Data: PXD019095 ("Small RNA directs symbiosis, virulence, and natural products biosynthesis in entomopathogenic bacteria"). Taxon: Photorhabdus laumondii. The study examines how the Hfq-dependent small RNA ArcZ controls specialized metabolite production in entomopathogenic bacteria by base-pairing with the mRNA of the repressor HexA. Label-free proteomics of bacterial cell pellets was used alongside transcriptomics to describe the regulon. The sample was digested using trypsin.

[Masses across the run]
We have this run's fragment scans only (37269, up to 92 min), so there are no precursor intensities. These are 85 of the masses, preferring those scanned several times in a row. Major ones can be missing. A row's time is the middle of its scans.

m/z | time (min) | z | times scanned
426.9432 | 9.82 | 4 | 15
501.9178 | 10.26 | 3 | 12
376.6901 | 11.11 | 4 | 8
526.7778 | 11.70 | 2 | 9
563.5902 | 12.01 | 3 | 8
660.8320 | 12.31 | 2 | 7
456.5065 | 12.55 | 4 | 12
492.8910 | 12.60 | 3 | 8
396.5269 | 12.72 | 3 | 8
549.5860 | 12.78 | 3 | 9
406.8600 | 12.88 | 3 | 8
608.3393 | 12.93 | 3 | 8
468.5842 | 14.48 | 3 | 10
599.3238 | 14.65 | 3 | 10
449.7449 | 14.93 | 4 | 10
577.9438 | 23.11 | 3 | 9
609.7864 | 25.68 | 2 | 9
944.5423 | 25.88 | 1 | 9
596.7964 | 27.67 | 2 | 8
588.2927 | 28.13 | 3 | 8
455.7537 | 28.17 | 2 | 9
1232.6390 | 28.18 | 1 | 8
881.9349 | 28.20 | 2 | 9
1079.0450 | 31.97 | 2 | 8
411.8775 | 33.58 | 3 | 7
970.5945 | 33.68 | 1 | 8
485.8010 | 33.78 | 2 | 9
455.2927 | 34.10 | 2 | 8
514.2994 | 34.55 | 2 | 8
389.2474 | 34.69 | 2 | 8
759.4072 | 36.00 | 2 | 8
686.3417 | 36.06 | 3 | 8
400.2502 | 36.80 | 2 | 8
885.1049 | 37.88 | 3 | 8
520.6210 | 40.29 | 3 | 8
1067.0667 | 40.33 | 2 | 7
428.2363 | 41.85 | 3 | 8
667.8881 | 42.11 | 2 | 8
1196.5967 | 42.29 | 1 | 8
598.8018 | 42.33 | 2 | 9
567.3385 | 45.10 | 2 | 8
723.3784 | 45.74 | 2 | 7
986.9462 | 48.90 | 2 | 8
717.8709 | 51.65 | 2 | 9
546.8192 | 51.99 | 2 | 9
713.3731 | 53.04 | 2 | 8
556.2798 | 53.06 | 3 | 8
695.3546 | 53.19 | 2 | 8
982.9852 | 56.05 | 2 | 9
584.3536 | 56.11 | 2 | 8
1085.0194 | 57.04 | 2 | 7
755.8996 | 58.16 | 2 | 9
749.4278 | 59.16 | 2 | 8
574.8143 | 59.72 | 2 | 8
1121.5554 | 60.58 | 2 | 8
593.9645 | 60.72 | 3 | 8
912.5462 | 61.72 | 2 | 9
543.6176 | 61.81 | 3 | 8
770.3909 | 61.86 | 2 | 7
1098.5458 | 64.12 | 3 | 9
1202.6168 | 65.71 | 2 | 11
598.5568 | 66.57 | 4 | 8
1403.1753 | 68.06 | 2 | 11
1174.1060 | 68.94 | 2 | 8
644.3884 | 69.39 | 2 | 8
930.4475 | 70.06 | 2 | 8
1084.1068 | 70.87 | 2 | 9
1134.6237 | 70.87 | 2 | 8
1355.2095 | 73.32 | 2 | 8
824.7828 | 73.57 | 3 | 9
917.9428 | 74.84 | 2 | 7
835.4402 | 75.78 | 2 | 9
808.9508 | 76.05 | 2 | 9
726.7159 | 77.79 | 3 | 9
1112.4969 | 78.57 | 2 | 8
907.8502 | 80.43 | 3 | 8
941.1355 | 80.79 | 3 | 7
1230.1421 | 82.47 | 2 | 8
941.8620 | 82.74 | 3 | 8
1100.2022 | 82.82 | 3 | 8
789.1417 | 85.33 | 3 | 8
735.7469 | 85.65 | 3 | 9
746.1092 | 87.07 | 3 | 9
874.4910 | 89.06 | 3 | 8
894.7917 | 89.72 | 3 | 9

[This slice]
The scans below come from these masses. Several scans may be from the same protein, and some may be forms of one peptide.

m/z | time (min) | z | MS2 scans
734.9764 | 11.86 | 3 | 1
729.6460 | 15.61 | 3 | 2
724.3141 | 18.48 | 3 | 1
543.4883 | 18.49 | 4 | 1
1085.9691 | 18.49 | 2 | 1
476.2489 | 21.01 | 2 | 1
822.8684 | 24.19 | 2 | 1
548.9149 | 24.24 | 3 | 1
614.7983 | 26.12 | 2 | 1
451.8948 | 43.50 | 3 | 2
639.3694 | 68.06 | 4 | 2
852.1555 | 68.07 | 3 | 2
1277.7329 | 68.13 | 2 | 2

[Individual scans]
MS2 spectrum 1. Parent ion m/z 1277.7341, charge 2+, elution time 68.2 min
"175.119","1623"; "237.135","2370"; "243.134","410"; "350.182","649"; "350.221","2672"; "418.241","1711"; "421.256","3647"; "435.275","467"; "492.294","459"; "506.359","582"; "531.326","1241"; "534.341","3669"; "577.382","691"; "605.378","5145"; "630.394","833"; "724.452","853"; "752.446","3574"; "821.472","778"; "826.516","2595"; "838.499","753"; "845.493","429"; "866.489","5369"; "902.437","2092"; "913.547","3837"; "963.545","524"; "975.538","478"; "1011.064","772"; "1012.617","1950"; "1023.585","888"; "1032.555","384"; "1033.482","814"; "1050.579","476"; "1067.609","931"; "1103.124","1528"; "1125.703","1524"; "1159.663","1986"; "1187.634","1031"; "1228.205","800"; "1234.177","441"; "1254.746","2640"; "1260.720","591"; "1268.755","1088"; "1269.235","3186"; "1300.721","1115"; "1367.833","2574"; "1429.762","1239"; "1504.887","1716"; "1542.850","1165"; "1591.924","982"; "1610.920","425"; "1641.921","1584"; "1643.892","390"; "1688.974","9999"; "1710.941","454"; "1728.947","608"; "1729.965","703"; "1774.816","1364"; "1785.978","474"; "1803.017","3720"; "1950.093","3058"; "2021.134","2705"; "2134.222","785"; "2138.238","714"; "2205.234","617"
First choice: VHLALAFNPSHLEIVSPVVIGSVR [very high]
Fragment annotation:
175.12 → y1
237.14 → b2
243.13 → int(LE)
350.22 → b3
418.24 → y4
421.26 → b4
435.28 → int(HLAL)
531.33 → y5
534.34 → b5
577.38 → a6
605.38 → b6
630.39 → y6
724.45 → a7
752.45 → b7
826.52 → y8
838.50 → a8
866.49 → b8
913.55 → y9
963.55 → b9
975.54 → y18(2+)
1011.06 → y19(2+)
1012.62 → y10
1032.56 → b10-H2O
1050.58 → b10
1067.61 → y20(2+)
1103.12 → y21(2+)
1125.70 → y11
1159.66 → y22(2+)
1187.63 → b11
1228.21 → y23(2+)
1254.75 → y12
1300.72 → b12
1367.83 → y13
1429.76 → b13
1504.89 → y14
1542.85 → b14
1591.92 → y15
1641.92 → b15
1688.97 → y16
1710.94 → b16-H2O
1728.95 → b16
1729.97 → b16 13C
1785.98 → y17-NH3
1803.02 → y17
1950.09 → y18
2021.13 → y19
2134.22 → y20
2205.23 → y21

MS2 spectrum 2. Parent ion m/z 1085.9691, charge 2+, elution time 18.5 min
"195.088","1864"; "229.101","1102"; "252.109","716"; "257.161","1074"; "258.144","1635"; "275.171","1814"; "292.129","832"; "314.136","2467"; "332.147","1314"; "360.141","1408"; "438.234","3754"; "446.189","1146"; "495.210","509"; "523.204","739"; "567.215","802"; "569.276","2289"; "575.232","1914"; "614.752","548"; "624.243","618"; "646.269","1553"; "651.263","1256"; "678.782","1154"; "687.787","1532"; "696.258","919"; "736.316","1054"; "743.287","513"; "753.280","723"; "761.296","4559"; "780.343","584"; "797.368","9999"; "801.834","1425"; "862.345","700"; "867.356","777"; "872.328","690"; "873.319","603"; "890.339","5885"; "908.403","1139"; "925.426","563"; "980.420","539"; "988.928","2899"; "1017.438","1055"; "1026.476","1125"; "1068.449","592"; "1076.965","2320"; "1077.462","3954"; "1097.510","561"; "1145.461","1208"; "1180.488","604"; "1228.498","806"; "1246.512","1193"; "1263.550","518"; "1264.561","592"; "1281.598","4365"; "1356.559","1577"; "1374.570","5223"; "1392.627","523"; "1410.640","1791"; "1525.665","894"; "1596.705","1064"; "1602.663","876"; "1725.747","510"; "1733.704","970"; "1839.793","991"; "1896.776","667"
First choice: HGHNEADEPSATQPMMYQK [very high]
Fragment annotation:
195.09 → b2
229.10 → int(PM)
252.11 → int(HN)
257.16 → y2-H2O
258.14 → y2-NH3
275.17 → y2
292.13 → int(YQ)
314.14 → b3-H2O
332.15 → b3
360.14 → int(PMM)
438.23 → y3
446.19 → b4
523.20 → int(PMMY)
569.28 → y4
575.23 → b5
614.75 → b12-H2O(2+)
646.27 → b6
651.26 → int(PMMYQ)
678.78 → b13-H2O(2+)
687.79 → b13(2+)
736.32 → b14(2+)
743.29 → b7-H2O
761.30 → b7
780.34 → y6-NH3
797.37 → y6
801.83 → b15(2+)
862.35 → a8
867.36 → b16(2+)
872.33 → b8-H2O
873.32 → b8-NH3
890.34 → b8
908.40 → y7-NH3
925.43 → y7
980.42 → y17-NH3(2+)
988.93 → y17(2+)
1017.44 → y18(2+)
1026.48 → y8
1076.97 → parent-H2O(2+)
1077.46 → parent-NH3(2+)
1097.51 → y9
1145.46 → b11
1228.50 → b12-H2O
1246.51 → b12
1264.56 → y11-NH3
1281.60 → y11
1356.56 → b13-H2O
1374.57 → b13
1392.63 → y12-H2O
1410.64 → y12
1525.67 → y13
1596.71 → y14
1602.66 → b15
1725.75 → y15
1733.70 → b16
1839.79 → y16
1896.78 → b17

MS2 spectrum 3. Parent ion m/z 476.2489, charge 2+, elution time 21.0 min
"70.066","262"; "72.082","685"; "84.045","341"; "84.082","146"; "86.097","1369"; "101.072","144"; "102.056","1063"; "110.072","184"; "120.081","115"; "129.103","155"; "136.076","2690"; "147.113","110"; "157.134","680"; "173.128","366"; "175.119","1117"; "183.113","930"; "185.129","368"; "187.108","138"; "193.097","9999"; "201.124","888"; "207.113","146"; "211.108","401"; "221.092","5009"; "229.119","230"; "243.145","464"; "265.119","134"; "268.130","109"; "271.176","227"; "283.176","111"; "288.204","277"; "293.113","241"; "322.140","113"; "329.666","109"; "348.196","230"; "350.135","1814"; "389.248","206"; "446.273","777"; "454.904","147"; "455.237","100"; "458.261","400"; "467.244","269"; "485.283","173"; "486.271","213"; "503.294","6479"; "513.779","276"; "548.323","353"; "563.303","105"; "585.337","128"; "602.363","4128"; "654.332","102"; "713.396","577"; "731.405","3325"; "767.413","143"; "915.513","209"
First choice: GYEVGGTIR [very high]
Fragment annotation:
72.08 → imm(V)
84.05 → imm(E-H2O)
86.10 → imm(L/I)
102.06 → imm(E)
136.08 → imm(Y)
175.12 → y1
193.10 → a2
201.12 → int(EV-CO)
211.11 → int(EV-H2O)
221.09 → b2
229.12 → int(EV)
243.15 → y5-H2O(2+)
265.12 → int(YE-CO)
271.18 → y2-NH3
288.20 → y2
293.11 → int(YE)
322.14 → a3
350.14 → b3
389.25 → y3
446.27 → y4
467.24 → parent-H2O(2+)
485.28 → y5-H2O
486.27 → y5-NH3
503.29 → y5
585.34 → y6-NH3
602.36 → y6
713.40 → y7-H2O
731.41 → y7

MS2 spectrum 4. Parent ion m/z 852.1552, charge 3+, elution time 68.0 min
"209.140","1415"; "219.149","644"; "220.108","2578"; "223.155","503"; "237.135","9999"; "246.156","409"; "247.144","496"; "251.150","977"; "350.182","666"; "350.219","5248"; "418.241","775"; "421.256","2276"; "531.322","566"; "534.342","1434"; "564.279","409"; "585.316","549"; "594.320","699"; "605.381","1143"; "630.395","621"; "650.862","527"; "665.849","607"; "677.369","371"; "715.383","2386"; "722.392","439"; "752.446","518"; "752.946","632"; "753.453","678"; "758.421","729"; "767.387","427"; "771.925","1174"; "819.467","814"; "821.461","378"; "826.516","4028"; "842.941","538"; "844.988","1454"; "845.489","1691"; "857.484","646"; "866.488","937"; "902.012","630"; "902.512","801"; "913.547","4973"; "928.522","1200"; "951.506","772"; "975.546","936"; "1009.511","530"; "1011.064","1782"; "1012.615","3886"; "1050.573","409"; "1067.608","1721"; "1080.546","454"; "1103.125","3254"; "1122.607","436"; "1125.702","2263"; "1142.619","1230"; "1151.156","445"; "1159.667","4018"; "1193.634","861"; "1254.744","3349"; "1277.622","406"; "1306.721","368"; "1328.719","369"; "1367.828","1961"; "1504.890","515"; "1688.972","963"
The same neutral mass as scan 1, in a different charge state and at about the same time. Shared peaks include that scan's y13, y14, y16, y18(2+), y19(2+), y20(2+), y21(2+) and y22(2+).
First choice: VHLALAFNPSHLEIVSPVVIGSVR [very high]
Fragment annotation:
209.14 → a2
223.16 → int(HL-CO)
237.14 → b2
251.15 → int(HL)
350.22 → b3
418.24 → y4
421.26 → b4
531.32 → y5
534.34 → b5
564.28 → int(PSHLE)
585.32 → b11-H2O(2+)
594.32 → b11(2+)
605.38 → b6
630.40 → y6
650.86 → b12(2+)
677.37 → int(PSHLEI)
715.38 → b13(2+)
752.45 → b7
752.95 → y14(2+)
753.45 → y14(2+) 13C
771.93 → b14(2+)
821.46 → b15(2+)
826.52 → y8
844.99 → y16(2+)
845.49 → y16(2+) 13C
866.49 → b8
902.01 → y17(2+)
902.51 → y17(2+) 13C
913.55 → y9
975.55 → y18(2+)
1011.06 → y19(2+)
1012.62 → y10
1050.57 → b10
1067.61 → y20(2+)
1103.13 → y21(2+)
1125.70 → y11
1151.16 → y22-NH3(2+)
1159.67 → y22(2+)
1254.74 → y12
1367.83 → y13
1504.89 → y14
1688.97 → y16

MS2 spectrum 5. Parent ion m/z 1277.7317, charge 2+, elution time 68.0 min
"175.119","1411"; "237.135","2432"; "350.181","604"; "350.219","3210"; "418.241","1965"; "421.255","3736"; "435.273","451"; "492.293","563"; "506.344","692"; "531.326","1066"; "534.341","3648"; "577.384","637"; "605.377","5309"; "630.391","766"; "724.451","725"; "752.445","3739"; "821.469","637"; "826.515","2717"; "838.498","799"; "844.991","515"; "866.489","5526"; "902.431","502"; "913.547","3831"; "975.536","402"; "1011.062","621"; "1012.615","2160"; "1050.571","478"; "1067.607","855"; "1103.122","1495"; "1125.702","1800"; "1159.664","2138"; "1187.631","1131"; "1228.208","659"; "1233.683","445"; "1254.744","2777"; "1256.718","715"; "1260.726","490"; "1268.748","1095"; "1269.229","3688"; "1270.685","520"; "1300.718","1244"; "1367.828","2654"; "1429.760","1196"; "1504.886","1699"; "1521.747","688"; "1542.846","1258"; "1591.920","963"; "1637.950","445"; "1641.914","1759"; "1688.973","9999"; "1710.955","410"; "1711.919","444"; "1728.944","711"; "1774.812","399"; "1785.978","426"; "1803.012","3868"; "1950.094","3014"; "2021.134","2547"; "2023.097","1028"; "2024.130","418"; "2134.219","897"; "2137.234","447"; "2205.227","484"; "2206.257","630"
The same precursor as scan 1 and at about the same time. The peaks in common include that scan's y18(2+), y19, y19(2+), y20, y20(2+), y21, y21(2+) and y22(2+).
First choice: VHLALAFNPSHLEIVSPVVIGSVR [very high]
Fragment annotation:
175.12 → y1
237.14 → b2
350.22 → b3
418.24 → y4
421.26 → b4
435.27 → int(HLAL)
506.34 → a5
531.33 → y5
534.34 → b5
577.38 → a6
605.38 → b6
630.39 → y6
724.45 → a7
752.45 → b7
826.52 → y8
838.50 → a8
844.99 → y16(2+)
866.49 → b8
913.55 → y9
975.54 → y18(2+)
1011.06 → y19(2+)
1012.62 → y10
1050.57 → b10
1067.61 → y20(2+)
1103.12 → y21(2+)
1125.70 → y11
1159.66 → y22(2+)
1187.63 → b11
1254.74 → y12
1300.72 → b12
1367.83 → y13
1429.76 → b13
1504.89 → y14
1542.85 → b14
1591.92 → y15
1641.91 → b15
1688.97 → y16
1711.92 → b16-NH3
1728.94 → b16
1785.98 → y17-NH3
1803.01 → y17
1950.09 → y18
2021.13 → y19
2024.13 → b19
2134.22 → y20
2137.23 → b20
2205.23 → y21
2206.26 → y21 13C

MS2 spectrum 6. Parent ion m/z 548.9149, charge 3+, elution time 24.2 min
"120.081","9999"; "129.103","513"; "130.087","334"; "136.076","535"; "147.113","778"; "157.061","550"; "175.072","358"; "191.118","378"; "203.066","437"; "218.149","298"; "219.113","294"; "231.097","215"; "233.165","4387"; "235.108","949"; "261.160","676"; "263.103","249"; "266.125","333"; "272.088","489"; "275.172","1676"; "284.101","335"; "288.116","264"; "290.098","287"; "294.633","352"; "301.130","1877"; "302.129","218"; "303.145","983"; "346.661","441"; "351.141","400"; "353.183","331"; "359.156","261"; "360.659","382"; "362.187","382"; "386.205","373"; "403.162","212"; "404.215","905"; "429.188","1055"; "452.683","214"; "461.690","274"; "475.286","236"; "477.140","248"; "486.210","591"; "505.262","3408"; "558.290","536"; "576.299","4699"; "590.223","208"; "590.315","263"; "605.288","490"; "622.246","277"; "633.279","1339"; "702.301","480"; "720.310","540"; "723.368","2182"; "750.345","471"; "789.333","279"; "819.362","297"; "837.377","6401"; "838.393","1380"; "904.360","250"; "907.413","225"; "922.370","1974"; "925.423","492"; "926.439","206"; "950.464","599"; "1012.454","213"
First choice: YHQGFSSDFATEGAK [very high]
Fragment annotation:
120.08 → imm(F)
129.10 → y1-H2O
130.09 → y1-NH3
136.08 → imm(Y)
147.11 → y1
157.06 → int(SS-H2O)
175.07 → int(SS)
191.12 → int(FA-CO)
203.07 → int(SD)
218.15 → y2
219.11 → int(FA)
231.10 → int(TE)
235.11 → int(FS)
263.10 → int(DF)
266.13 → int(HQ)
272.09 → int(SSD-H2O)
275.17 → y3
288.12 → int(TEG)
290.10 → int(SSD)
301.13 → b2
302.13 → b2 13C
353.18 → y7-H2O(2+)
359.16 → int(ATEG)
360.66 → b6(2+)
362.19 → y7(2+)
386.21 → y4-H2O
404.22 → y4
429.19 → b3
452.68 → b8-H2O(2+)
461.69 → b8(2+)
486.21 → b4
505.26 → y5
558.29 → y6-H2O
576.30 → y6
605.29 → a5
633.28 → b5
702.30 → b6-H2O
720.31 → b6
723.37 → y7
789.33 → b7-H2O
838.39 → y8
904.36 → b8-H2O
907.41 → y9-H2O
922.37 → b8
925.42 → y9
926.44 → y9 13C
1012.45 → y10
Apparently also in the isolation window: FISC[Carbamidomethyl]DNLTK/2 at m/z 549.27, with b2 261.16, y4 475.29, y5 590.32, y6 750.35, y7 837.38, y8 950.46

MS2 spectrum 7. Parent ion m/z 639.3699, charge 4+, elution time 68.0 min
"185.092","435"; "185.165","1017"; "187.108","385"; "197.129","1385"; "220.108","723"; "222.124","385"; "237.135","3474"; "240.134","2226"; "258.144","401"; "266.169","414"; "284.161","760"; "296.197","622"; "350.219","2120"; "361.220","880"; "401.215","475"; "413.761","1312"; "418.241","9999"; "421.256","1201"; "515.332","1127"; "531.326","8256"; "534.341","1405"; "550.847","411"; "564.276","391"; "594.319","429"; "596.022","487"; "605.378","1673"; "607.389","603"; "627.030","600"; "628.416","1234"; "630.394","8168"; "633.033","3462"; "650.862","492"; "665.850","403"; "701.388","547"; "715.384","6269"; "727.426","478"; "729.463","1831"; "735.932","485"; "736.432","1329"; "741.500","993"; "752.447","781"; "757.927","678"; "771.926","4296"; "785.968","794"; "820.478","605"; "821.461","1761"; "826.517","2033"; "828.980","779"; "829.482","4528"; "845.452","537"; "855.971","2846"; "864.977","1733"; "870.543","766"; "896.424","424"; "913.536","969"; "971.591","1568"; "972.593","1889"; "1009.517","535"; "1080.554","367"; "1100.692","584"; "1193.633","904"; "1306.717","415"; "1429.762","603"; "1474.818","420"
The same neutral mass as scan 5, at another charge and at about the same time. Shared peaks include that scan's b5, b6, b7, b13, y4, y5, y6 and y8.
First choice: VHLALAFNPSHLEIVSPVVIGSVR [very high]
Fragment annotation:
185.09 → int(PS)
187.11 → int(VS)
197.13 → int(PV)
237.14 → b2
266.17 → y5(2+)
284.16 → int(VSP)
296.20 → int(PVV)
350.22 → b3
361.22 → y3
401.22 → y4-NH3
413.76 → y8(2+)
418.24 → y4
421.26 → b4
531.33 → y5
534.34 → b5
564.28 → int(PSHLE)
594.32 → b11(2+)
605.38 → b6
630.39 → y6
650.86 → b12(2+)
715.38 → b13(2+)
729.46 → y7
752.45 → b7
771.93 → b14(2+)
821.46 → b15(2+)
826.52 → y8
855.97 → b16-H2O(2+)
864.98 → b16(2+)
1429.76 → b13
Apparently also in the isolation window: EKSVEELKTELLNLLR/3 at m/z 638.70, with b2 258.14, y4 515.33, y5 628.42, y6 741.50, y7 870.54, y8 971.59

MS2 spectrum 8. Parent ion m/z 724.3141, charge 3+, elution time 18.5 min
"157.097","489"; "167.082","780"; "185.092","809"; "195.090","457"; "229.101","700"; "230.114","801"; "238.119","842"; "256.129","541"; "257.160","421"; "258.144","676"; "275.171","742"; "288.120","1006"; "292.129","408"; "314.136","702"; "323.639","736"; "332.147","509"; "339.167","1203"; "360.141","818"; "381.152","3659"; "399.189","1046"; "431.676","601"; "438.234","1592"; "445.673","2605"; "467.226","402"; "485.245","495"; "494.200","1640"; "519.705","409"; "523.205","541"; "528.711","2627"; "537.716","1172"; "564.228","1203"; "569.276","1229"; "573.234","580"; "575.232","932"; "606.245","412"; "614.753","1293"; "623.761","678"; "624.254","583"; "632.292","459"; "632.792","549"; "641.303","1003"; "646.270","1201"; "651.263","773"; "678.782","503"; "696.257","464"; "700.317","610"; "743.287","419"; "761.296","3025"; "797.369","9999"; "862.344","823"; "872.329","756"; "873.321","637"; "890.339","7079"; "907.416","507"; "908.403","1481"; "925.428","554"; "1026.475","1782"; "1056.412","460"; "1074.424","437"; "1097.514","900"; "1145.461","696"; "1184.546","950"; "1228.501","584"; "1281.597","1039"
The same neutral mass as scan 2, in a different charge state and at about the same time. Recurring here: scan 2's y2, y3, y4, y6, y7, y8, y9 and y11.
First choice: HGHNEADEPSATQPMMYQK [very high]
Fragment annotation:
157.10 → int(PS-CO)
167.08 → int(PS-H2O)
185.09 → int(PS)
195.09 → b2
229.10 → int(PM)
230.11 → int(TQ)
238.12 → int(PSA-H2O)
256.13 → int(PSA)
257.16 → y2-H2O
258.14 → y2-NH3
275.17 → y2
288.12 → b5(2+)
292.13 → int(YQ)
314.14 → b3-H2O
323.64 → b6(2+)
332.15 → b3
360.14 → int(PMM)
381.15 → b7(2+)
399.19 → y6(2+)
438.23 → y3
445.67 → b8(2+)
494.20 → b9(2+)
523.21 → int(PMMY)
528.71 → b10-H2O(2+)
537.72 → b10(2+)
564.23 → b11-H2O(2+)
569.28 → y4
573.23 → b11(2+)
575.23 → b5
614.75 → b12-H2O(2+)
623.76 → b12(2+)
624.25 → b12(2+) 13C
632.29 → y11-H2O(2+)
632.79 → y11-NH3(2+)
641.30 → y11(2+)
646.27 → b6
651.26 → int(PMMYQ)
678.78 → b13-H2O(2+)
700.32 → y5
743.29 → b7-H2O
761.30 → b7
797.37 → y6
862.34 → a8
872.33 → b8-H2O
873.32 → b8-H2O 13C
890.34 → b8
908.40 → y7-NH3
925.43 → y7
1026.48 → y8
1056.41 → b10-H2O
1074.42 → b10
1097.51 → y9
1145.46 → b11
1184.55 → y10
1228.50 → b12-H2O
1281.60 → y11

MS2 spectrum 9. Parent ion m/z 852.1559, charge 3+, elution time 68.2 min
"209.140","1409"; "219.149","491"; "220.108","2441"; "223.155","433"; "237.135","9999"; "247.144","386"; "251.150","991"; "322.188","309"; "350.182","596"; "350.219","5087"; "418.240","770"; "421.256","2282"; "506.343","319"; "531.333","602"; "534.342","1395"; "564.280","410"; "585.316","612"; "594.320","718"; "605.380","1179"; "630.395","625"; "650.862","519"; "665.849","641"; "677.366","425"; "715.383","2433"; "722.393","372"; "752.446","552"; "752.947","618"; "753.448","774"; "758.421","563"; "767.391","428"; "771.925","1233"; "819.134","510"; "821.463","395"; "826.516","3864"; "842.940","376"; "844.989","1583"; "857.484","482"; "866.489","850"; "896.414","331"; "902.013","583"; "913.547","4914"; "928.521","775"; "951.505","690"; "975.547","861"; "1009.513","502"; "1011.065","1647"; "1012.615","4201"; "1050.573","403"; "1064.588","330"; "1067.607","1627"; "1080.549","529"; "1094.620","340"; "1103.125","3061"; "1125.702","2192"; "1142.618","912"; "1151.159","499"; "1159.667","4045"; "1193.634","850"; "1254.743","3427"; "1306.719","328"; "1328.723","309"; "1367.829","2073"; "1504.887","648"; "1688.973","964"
The same precursor as scan 4 and at about the same time. Recurring here: scan 4's y16, y16(2+), y17(2+), y18(2+), y19(2+), y20(2+), y21(2+) and y22(2+).
First choice: VHLALAFNPSHLEIVSPVVIGSVR [very high]
Fragment annotation:
209.14 → a2
223.16 → int(HL-CO)
237.14 → b2
251.15 → int(HL)
322.19 → int(HLA)
350.22 → b3
418.24 → y4
421.26 → b4
506.34 → a5
534.34 → b5
564.28 → int(PSHLE)
585.32 → b11-H2O(2+)
594.32 → b11(2+)
605.38 → b6
630.40 → y6
650.86 → b12(2+)
677.37 → int(PSHLEI)
715.38 → b13(2+)
752.45 → b7
752.95 → y14(2+)
753.45 → y14(2+) 13C
771.93 → b14(2+)
819.13 → y23(3+)
821.46 → b15(2+)
826.52 → y8
844.99 → y16(2+)
866.49 → b8
902.01 → y17(2+)
913.55 → y9
975.55 → y18(2+)
1011.07 → y19(2+)
1012.62 → y10
1050.57 → b10
1067.61 → y20(2+)
1094.62 → y21-NH3(2+)
1103.13 → y21(2+)
1125.70 → y11
1151.16 → y22-NH3(2+)
1159.67 → y22(2+)
1254.74 → y12
1367.83 → y13
1504.89 → y14
1688.97 → y16

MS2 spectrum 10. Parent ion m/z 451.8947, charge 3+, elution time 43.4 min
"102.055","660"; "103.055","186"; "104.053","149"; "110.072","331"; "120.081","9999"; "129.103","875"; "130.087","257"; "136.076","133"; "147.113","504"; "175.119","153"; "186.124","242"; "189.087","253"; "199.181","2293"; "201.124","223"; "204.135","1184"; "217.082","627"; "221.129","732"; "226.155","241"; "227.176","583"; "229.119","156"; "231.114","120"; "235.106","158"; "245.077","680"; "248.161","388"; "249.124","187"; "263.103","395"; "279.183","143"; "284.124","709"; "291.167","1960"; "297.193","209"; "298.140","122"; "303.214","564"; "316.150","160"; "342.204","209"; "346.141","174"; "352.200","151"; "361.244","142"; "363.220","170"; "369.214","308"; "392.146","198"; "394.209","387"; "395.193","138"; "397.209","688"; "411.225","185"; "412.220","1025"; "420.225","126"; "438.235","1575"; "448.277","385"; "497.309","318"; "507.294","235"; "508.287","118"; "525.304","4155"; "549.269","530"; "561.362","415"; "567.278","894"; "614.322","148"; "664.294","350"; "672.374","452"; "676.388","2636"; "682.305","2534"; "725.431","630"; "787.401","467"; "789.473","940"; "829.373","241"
First choice: KPADLFDEFSGK [very high]
Fragment annotation:
102.06 → imm(E)
120.08 → imm(F)
129.10 → y1-H2O
130.09 → y1-NH3
147.11 → y1
186.12 → y2-H2O
201.12 → int(DL-CO)
204.14 → y2
217.08 → int(DE-CO)
226.16 → b2
229.12 → int(DL)
235.11 → int(FS)
245.08 → int(DE)
263.10 → int(FD)
279.18 → b3-H2O
284.12 → int(PAD)
291.17 → y3
297.19 → b3
392.15 → int(FDE)
395.19 → b4-NH3
397.21 → int(PADL)
412.22 → b4
420.23 → y4-H2O
438.24 → y4
497.31 → a5
507.29 → b5-H2O
525.30 → b5
549.27 → y5-H2O
567.28 → y5
664.29 → y6-H2O
672.37 → b6
682.31 → y6
787.40 → b7
829.37 → y7

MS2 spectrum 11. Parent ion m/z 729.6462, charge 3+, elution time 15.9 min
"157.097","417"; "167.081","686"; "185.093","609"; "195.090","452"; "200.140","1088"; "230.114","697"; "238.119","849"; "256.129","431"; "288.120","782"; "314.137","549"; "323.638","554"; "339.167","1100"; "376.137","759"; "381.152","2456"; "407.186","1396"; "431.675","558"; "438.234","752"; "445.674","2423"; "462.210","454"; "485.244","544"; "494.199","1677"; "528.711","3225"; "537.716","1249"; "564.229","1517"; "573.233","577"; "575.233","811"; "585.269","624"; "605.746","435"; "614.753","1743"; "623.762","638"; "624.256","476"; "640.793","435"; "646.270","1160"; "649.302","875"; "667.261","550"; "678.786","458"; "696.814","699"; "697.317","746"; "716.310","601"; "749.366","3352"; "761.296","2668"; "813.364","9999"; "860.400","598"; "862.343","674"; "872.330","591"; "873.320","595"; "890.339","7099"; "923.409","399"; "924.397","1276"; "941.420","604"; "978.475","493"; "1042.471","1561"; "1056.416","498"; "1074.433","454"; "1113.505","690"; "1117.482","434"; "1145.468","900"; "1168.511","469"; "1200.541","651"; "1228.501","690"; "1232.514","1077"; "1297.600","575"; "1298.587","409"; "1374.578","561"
Compared with scan 2, the neutral mass is about 15.99 Da heavier. Shared peaks include that scan's b2, b5, b6, b7, b8, b11, b13 and y3. Moved by the same mass: that scan's y4 to 585.27, y6 to 813.36, y7 to 941.42, y8 to 1042.47, y9 to 1113.51.
First choice: HGHNEADEPSATQPMM[Oxidation]YQK [high]; alternatively HGHNEADEPSATQPM[Oxidation]MYQK [very low]
Fragment annotation under the best match:
157.10 → int(PS-CO)
167.08 → int(PS-H2O)
185.09 → int(PS)
195.09 → b2
230.11 → int(TQ)
238.12 → int(PSA-H2O)
256.13 → int(PSA)
288.12 → b5(2+)
314.14 → b3-H2O
323.64 → b6(2+)
376.14 → int(PMM[Oxidation])
381.15 → b7(2+)
407.19 → y6(2+)
438.23 → y3
445.67 → b8(2+)
494.20 → b9(2+)
528.71 → b10-H2O(2+)
537.72 → b10(2+)
564.23 → b11-H2O(2+)
573.23 → b11(2+)
575.23 → b5
585.27 → y4
614.75 → b12-H2O(2+)
623.76 → b12(2+)
624.26 → b12(2+) 13C
640.79 → y11-NH3(2+)
646.27 → b6
649.30 → y11(2+)
667.26 → int(PMM[Oxidation]YQ)
678.79 → b13-H2O(2+)
716.31 → y5
749.37 → y6-CH4SO
761.30 → b7
813.36 → y6
862.34 → a8
872.33 → b8-H2O
873.32 → b8-NH3
890.34 → b8
924.40 → y7-NH3
941.42 → y7
978.48 → y8-CH4SO
1042.47 → y8
1056.42 → b10-H2O
1074.43 → b10
1113.51 → y9
1117.48 → a11
1145.47 → b11
1200.54 → y10
1228.50 → b12-H2O
1297.60 → y11
1298.59 → y11 13C
1374.58 → b13

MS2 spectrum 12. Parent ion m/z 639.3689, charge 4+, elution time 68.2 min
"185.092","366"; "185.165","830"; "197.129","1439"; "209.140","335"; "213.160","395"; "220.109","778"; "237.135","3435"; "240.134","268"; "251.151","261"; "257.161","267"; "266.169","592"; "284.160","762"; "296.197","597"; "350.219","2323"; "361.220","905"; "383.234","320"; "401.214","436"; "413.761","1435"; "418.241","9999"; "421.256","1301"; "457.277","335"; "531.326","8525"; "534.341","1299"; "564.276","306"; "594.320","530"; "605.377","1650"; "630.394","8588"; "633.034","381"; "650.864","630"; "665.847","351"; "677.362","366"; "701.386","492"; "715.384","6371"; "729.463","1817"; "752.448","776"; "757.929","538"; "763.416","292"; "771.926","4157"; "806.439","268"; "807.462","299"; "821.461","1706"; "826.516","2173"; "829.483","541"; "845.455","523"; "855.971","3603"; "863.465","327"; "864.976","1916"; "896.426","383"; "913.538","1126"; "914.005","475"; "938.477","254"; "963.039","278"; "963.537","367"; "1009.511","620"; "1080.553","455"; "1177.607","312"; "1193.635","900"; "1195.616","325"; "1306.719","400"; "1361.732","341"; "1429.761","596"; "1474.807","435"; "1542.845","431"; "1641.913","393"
The same neutral mass as scan 9, in a different charge state and at about the same time. The peaks in common include scan 9's b11(2+), b12(2+), b13(2+), b14(2+), b15(2+), y4, y6 and y8.
First choice: VHLALAFNPSHLEIVSPVVIGSVR [very high]
Fragment annotation:
185.09 → int(PS)
185.17 → int(IV-CO)
197.13 → int(PV)
209.14 → a2
213.16 → int(IV)
237.14 → b2
251.15 → int(HL)
257.16 → y2-NH3
266.17 → y5(2+)
284.16 → int(VSP)
296.20 → int(PVV)
350.22 → b3
361.22 → y3
383.23 → int(VSPV)
401.21 → y4-NH3
413.76 → y8(2+)
418.24 → y4
421.26 → b4
457.28 → y9(2+)
531.33 → y5
534.34 → b5
564.28 → int(PSHLE)
594.32 → b11(2+)
605.38 → b6
630.39 → y6
650.86 → b12(2+)
677.36 → int(PSHLEI)
715.38 → b13(2+)
729.46 → y7
752.45 → b7
763.42 → b14-NH3(2+)
771.93 → b14(2+)
821.46 → b15(2+)
826.52 → y8
855.97 → b16-H2O(2+)
864.98 → b16(2+)
963.04 → b18(2+)
963.54 → b9
1429.76 → b13
1542.85 → b14
1641.91 → b15

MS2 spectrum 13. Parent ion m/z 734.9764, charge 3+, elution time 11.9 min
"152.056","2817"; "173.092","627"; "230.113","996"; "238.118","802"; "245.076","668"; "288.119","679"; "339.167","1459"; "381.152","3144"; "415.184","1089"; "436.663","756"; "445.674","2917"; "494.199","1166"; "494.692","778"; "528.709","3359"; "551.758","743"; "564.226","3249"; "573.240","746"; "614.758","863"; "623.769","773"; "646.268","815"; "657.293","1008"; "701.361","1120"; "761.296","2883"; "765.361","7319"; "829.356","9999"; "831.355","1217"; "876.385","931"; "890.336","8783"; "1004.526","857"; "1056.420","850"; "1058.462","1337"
Relative to scan 11, this peptide measures about 15.99 Da heavier. The peaks in common include scan 11's b5(2+), b6, b7, b7(2+), b8, b8(2+), b9(2+) and b11(2+). Moved by the same mass, divided by the ion's charge: that scan's y6 to 829.36, y6(2+) to 415.18, y8 to 1058.46, y11(2+) to 657.29.
First choice: HGHNEADEPSATQPM[Oxidation]M[Oxidation]YQK [high]
Fragment annotation:
173.09 → int(AT)
230.11 → int(TQ)
245.08 → int(DE)
288.12 → b5(2+)
381.15 → b7(2+)
415.18 → y6(2+)
436.66 → b8-H2O(2+)
445.67 → b8(2+)
494.20 → b9(2+)
528.71 → b10-H2O(2+)
564.23 → b11-H2O(2+)
573.24 → b11(2+)
614.76 → b12-H2O(2+)
646.27 → b6
657.29 → y11(2+)
761.30 → b7
765.36 → y6-CH4SO
829.36 → y6
890.34 → b8
1056.42 → b10-H2O
1058.46 → y8

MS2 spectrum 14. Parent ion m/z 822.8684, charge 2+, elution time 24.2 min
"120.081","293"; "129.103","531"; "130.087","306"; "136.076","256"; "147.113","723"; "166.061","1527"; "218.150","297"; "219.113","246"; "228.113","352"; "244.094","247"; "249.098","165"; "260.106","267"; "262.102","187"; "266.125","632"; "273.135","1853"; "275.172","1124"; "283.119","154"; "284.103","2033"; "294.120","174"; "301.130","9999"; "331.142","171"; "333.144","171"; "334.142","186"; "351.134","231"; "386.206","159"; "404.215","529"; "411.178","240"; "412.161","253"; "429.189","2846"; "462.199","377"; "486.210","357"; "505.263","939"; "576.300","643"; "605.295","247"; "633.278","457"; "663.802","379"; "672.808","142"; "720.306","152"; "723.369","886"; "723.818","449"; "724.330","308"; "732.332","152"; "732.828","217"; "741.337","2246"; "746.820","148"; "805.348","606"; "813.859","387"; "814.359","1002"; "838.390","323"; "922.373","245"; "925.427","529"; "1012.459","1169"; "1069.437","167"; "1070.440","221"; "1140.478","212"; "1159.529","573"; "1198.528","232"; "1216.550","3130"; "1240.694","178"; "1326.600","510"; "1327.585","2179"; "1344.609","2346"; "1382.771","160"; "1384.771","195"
Same neutral mass as scan 6, at another charge and at about the same time. Shared peaks include that scan's y3, y4, y5, y6, y7, y8, y9 and y10.
First choice: YHQGFSSDFATEGAK [very high]
Fragment annotation:
120.08 → imm(F)
129.10 → y1-H2O
130.09 → y1-NH3
136.08 → imm(Y)
147.11 → y1
218.15 → y2
219.11 → int(FA)
266.13 → int(HQ)
273.14 → a2
275.17 → y3
283.12 → b2-H2O
301.13 → b2
334.14 → int(DFA)
386.21 → y4-H2O
404.22 → y4
411.18 → b3-H2O
412.16 → b3-NH3
429.19 → b3
486.21 → b4
505.26 → y5
576.30 → y6
633.28 → b5
663.80 → y13-H2O(2+)
672.81 → y13(2+)
720.31 → b6
723.37 → y7
732.33 → y14-H2O(2+)
732.83 → y14-NH3(2+)
741.34 → y14(2+)
813.86 → parent-H2O(2+)
814.36 → parent-NH3(2+)
838.39 → y8
922.37 → b8
925.43 → y9
1012.46 → y10
1069.44 → b9
1070.44 → b9 13C
1140.48 → b10
1159.53 → y11
1198.53 → y12-H2O
1216.55 → y12
1326.60 → y13-H2O
1327.59 → y13-NH3
1344.61 → y13

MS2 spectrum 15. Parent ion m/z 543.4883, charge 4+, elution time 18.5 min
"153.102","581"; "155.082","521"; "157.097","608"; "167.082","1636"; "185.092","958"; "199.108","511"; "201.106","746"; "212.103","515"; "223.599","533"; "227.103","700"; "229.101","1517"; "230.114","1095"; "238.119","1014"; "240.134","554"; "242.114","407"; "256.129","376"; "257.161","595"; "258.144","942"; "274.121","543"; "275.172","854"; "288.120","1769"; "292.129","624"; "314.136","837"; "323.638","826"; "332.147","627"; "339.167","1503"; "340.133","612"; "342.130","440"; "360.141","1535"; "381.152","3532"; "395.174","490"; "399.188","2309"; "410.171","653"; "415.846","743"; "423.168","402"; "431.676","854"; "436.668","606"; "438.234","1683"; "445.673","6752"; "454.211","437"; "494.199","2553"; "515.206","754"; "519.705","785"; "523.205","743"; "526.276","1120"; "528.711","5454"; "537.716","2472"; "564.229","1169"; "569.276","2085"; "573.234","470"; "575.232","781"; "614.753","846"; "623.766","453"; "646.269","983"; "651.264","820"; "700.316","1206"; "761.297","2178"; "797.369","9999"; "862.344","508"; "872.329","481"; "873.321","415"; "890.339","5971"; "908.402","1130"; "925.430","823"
The same neutral mass as scan 2, at another charge and at about the same time. Recurring here: scan 2's b6, b7, b8, y2, y3, y4, y6 and y7.
First choice: HGHNEADEPSATQPMMYQK [very high]
Fragment annotation:
157.10 → int(PS-CO)
167.08 → int(PS-H2O)
185.09 → int(PS)
199.11 → int(EP-CO)
201.11 → int(PM-CO)
212.10 → int(TQ-H2O)
223.60 → b4(2+)
227.10 → int(EP)
229.10 → int(PM)
230.11 → int(TQ)
238.12 → int(PSA-H2O)
256.13 → int(PSA)
257.16 → y2-H2O
258.14 → y2-NH3
275.17 → y2
288.12 → b5(2+)
292.13 → int(YQ)
314.14 → b3-H2O
323.64 → b6(2+)
332.15 → b3
342.13 → int(DEP)
360.14 → int(PMM)
381.15 → b7(2+)
399.19 → y6(2+)
423.17 → int(MYQ)
436.67 → b8-H2O(2+)
438.23 → y3
445.67 → b8(2+)
494.20 → b9(2+)
523.21 → int(PMMY)
528.71 → b10-H2O(2+)
537.72 → b10(2+)
564.23 → b11-H2O(2+)
569.28 → y4
573.23 → b11(2+)
575.23 → b5
614.75 → b12-H2O(2+)
646.27 → b6
651.26 → int(PMMYQ)
700.32 → y5
761.30 → b7
797.37 → y6
862.34 → a8
872.33 → b8-H2O
873.32 → b8-H2O 13C
890.34 → b8
908.40 → y7-NH3
925.43 → y7

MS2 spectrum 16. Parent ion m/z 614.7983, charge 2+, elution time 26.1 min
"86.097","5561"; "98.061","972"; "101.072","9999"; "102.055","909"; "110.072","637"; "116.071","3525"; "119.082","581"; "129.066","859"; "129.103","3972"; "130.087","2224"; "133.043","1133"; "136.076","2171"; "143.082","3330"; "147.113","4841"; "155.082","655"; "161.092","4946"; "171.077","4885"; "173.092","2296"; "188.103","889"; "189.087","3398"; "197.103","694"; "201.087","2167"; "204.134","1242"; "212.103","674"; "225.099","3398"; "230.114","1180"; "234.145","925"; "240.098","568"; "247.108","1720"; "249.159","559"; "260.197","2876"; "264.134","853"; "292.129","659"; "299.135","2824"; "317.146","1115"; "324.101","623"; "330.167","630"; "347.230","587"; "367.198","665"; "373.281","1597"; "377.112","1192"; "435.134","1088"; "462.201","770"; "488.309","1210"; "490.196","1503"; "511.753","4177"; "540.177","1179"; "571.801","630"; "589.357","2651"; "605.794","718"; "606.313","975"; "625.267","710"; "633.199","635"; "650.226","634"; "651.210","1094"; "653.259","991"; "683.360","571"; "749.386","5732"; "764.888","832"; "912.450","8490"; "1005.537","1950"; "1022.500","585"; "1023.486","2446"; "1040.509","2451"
First choice: STQYC[Carbamidomethyl]TDIIK [very high]
Fragment annotation:
86.10 → imm(L/I)
101.07 → imm(Q)
129.10 → y1-H2O
130.09 → y1-NH3
133.04 → imm(C(cam))
136.08 → imm(Y)
147.11 → y1
161.09 → a2
171.08 → b2-H2O
189.09 → b2
212.10 → int(TQ-H2O)
230.11 → int(TQ)
260.20 → y2
264.13 → int(QY-CO)
292.13 → int(QY)
299.14 → b3-H2O
317.15 → b3
324.10 → int(YC[Carbamidomethyl])
330.17 → int(TDI)
373.28 → y3
377.11 → int(C[Carbamidomethyl]TD)
462.20 → b4-H2O
488.31 → y4
490.20 → int(C[Carbamidomethyl]TDI)
511.75 → y8-H2O(2+)
540.18 → int(YC[Carbamidomethyl]TD)
589.36 → y5
605.79 → parent-H2O(2+)
749.39 → y6
912.45 → y7
1022.50 → y8-H2O
1023.49 → y8-NH3
1040.51 → y8

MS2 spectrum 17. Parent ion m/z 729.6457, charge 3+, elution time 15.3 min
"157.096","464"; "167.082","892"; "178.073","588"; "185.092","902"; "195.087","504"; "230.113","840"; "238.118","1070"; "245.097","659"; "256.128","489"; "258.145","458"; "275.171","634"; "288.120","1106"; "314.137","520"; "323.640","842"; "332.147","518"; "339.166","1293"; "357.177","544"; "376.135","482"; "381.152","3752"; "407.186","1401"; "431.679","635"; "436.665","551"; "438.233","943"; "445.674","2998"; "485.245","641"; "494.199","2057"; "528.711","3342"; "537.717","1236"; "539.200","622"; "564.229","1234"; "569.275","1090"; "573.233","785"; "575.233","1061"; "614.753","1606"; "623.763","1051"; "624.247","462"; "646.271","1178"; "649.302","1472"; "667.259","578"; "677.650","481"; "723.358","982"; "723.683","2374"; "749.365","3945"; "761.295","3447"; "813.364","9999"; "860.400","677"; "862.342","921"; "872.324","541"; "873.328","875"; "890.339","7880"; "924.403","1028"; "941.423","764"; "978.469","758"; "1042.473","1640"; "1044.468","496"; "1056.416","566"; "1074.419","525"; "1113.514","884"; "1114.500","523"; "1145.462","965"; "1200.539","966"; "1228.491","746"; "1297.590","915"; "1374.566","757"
Same precursor as scan 11. A modification may sit on another residue here, which would move the fragments between the two sites. Recurring here: scan 11's y6, y6(2+), y7, y8, y9, y10, y11 and y11(2+).
First choice: HGHNEADEPSATQPM[Oxidation]MYQK [high]; alternatively HGHNEADEPSATQPMM[Oxidation]YQK [very low]
Fragment annotation under the best match:
157.10 → int(PS-CO)
167.08 → int(PS-H2O)
185.09 → int(PS)
195.09 → b2
230.11 → int(TQ)
238.12 → int(PSA-H2O)
245.10 → int(PM[Oxidation])
256.13 → int(PSA)
258.15 → y2-NH3
275.17 → y2
288.12 → b5(2+)
314.14 → b3-H2O
323.64 → b6(2+)
332.15 → b3
357.18 → int(PSAT)
376.14 → int(PM[Oxidation]M)
381.15 → b7(2+)
407.19 → y6(2+)
436.67 → b8-H2O(2+)
438.23 → y3
445.67 → b8(2+)
494.20 → b9(2+)
528.71 → b10-H2O(2+)
537.72 → b10(2+)
539.20 → int(PM[Oxidation]MY)
564.23 → b11-H2O(2+)
569.28 → y4
573.23 → b11(2+)
575.23 → b5
614.75 → b12-H2O(2+)
623.76 → b12(2+)
646.27 → b6
649.30 → y11(2+)
667.26 → int(PM[Oxidation]MYQ)
749.37 → y6-CH4SO
761.30 → b7
813.36 → y6
862.34 → a8
872.32 → b8-H2O
890.34 → b8
924.40 → y7-NH3
941.42 → y7
978.47 → y8-CH4SO
1042.47 → y8
1056.42 → b10-H2O
1074.42 → b10
1113.51 → y9
1114.50 → y9 13C
1145.46 → b11
1200.54 → y10
1228.49 → b12-H2O
1297.59 → y11
1374.57 → b13

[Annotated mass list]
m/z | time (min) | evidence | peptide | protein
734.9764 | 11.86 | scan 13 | HGHNEADEPSATQPM[Oxidation]M[Oxidation]YQK | sucA
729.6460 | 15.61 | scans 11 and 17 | HGHNEADEPSATQPMM[Oxidation]YQK (site uncertain) | sucA
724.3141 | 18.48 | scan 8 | HGHNEADEPSATQPMMYQK | sucA
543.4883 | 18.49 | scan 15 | HGHNEADEPSATQPMMYQK | sucA
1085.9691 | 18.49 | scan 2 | HGHNEADEPSATQPMMYQK | sucA
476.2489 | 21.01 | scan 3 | GYEVGGTIR | sucA
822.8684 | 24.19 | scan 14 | YHQGFSSDFATEGAK | sucA
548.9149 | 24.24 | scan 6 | YHQGFSSDFATEGAK | sucA
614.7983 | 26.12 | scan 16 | STQYC[Carbamidomethyl]TDIIK | sucA
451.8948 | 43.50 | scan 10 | KPADLFDEFSGK | sucA
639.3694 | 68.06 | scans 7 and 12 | VHLALAFNPSHLEIVSPVVIGSVR | sucA
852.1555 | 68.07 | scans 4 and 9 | VHLALAFNPSHLEIVSPVVIGSVR | sucA
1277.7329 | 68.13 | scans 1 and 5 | VHLALAFNPSHLEIVSPVVIGSVR | sucA

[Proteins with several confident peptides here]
- Scans 1, 2, 3, 4, 5, 6, 7, 8, 9, 10, 11, 12, 13, 14, 15, 16 and 17: 6 peptides of 2-oxoglutarate dehydrogenase E1 component (sucA, A0A6L9JM94). These scans cover residues 276-287, 299-337, 379-387, 406-415 and 460-478 of its 935 residues.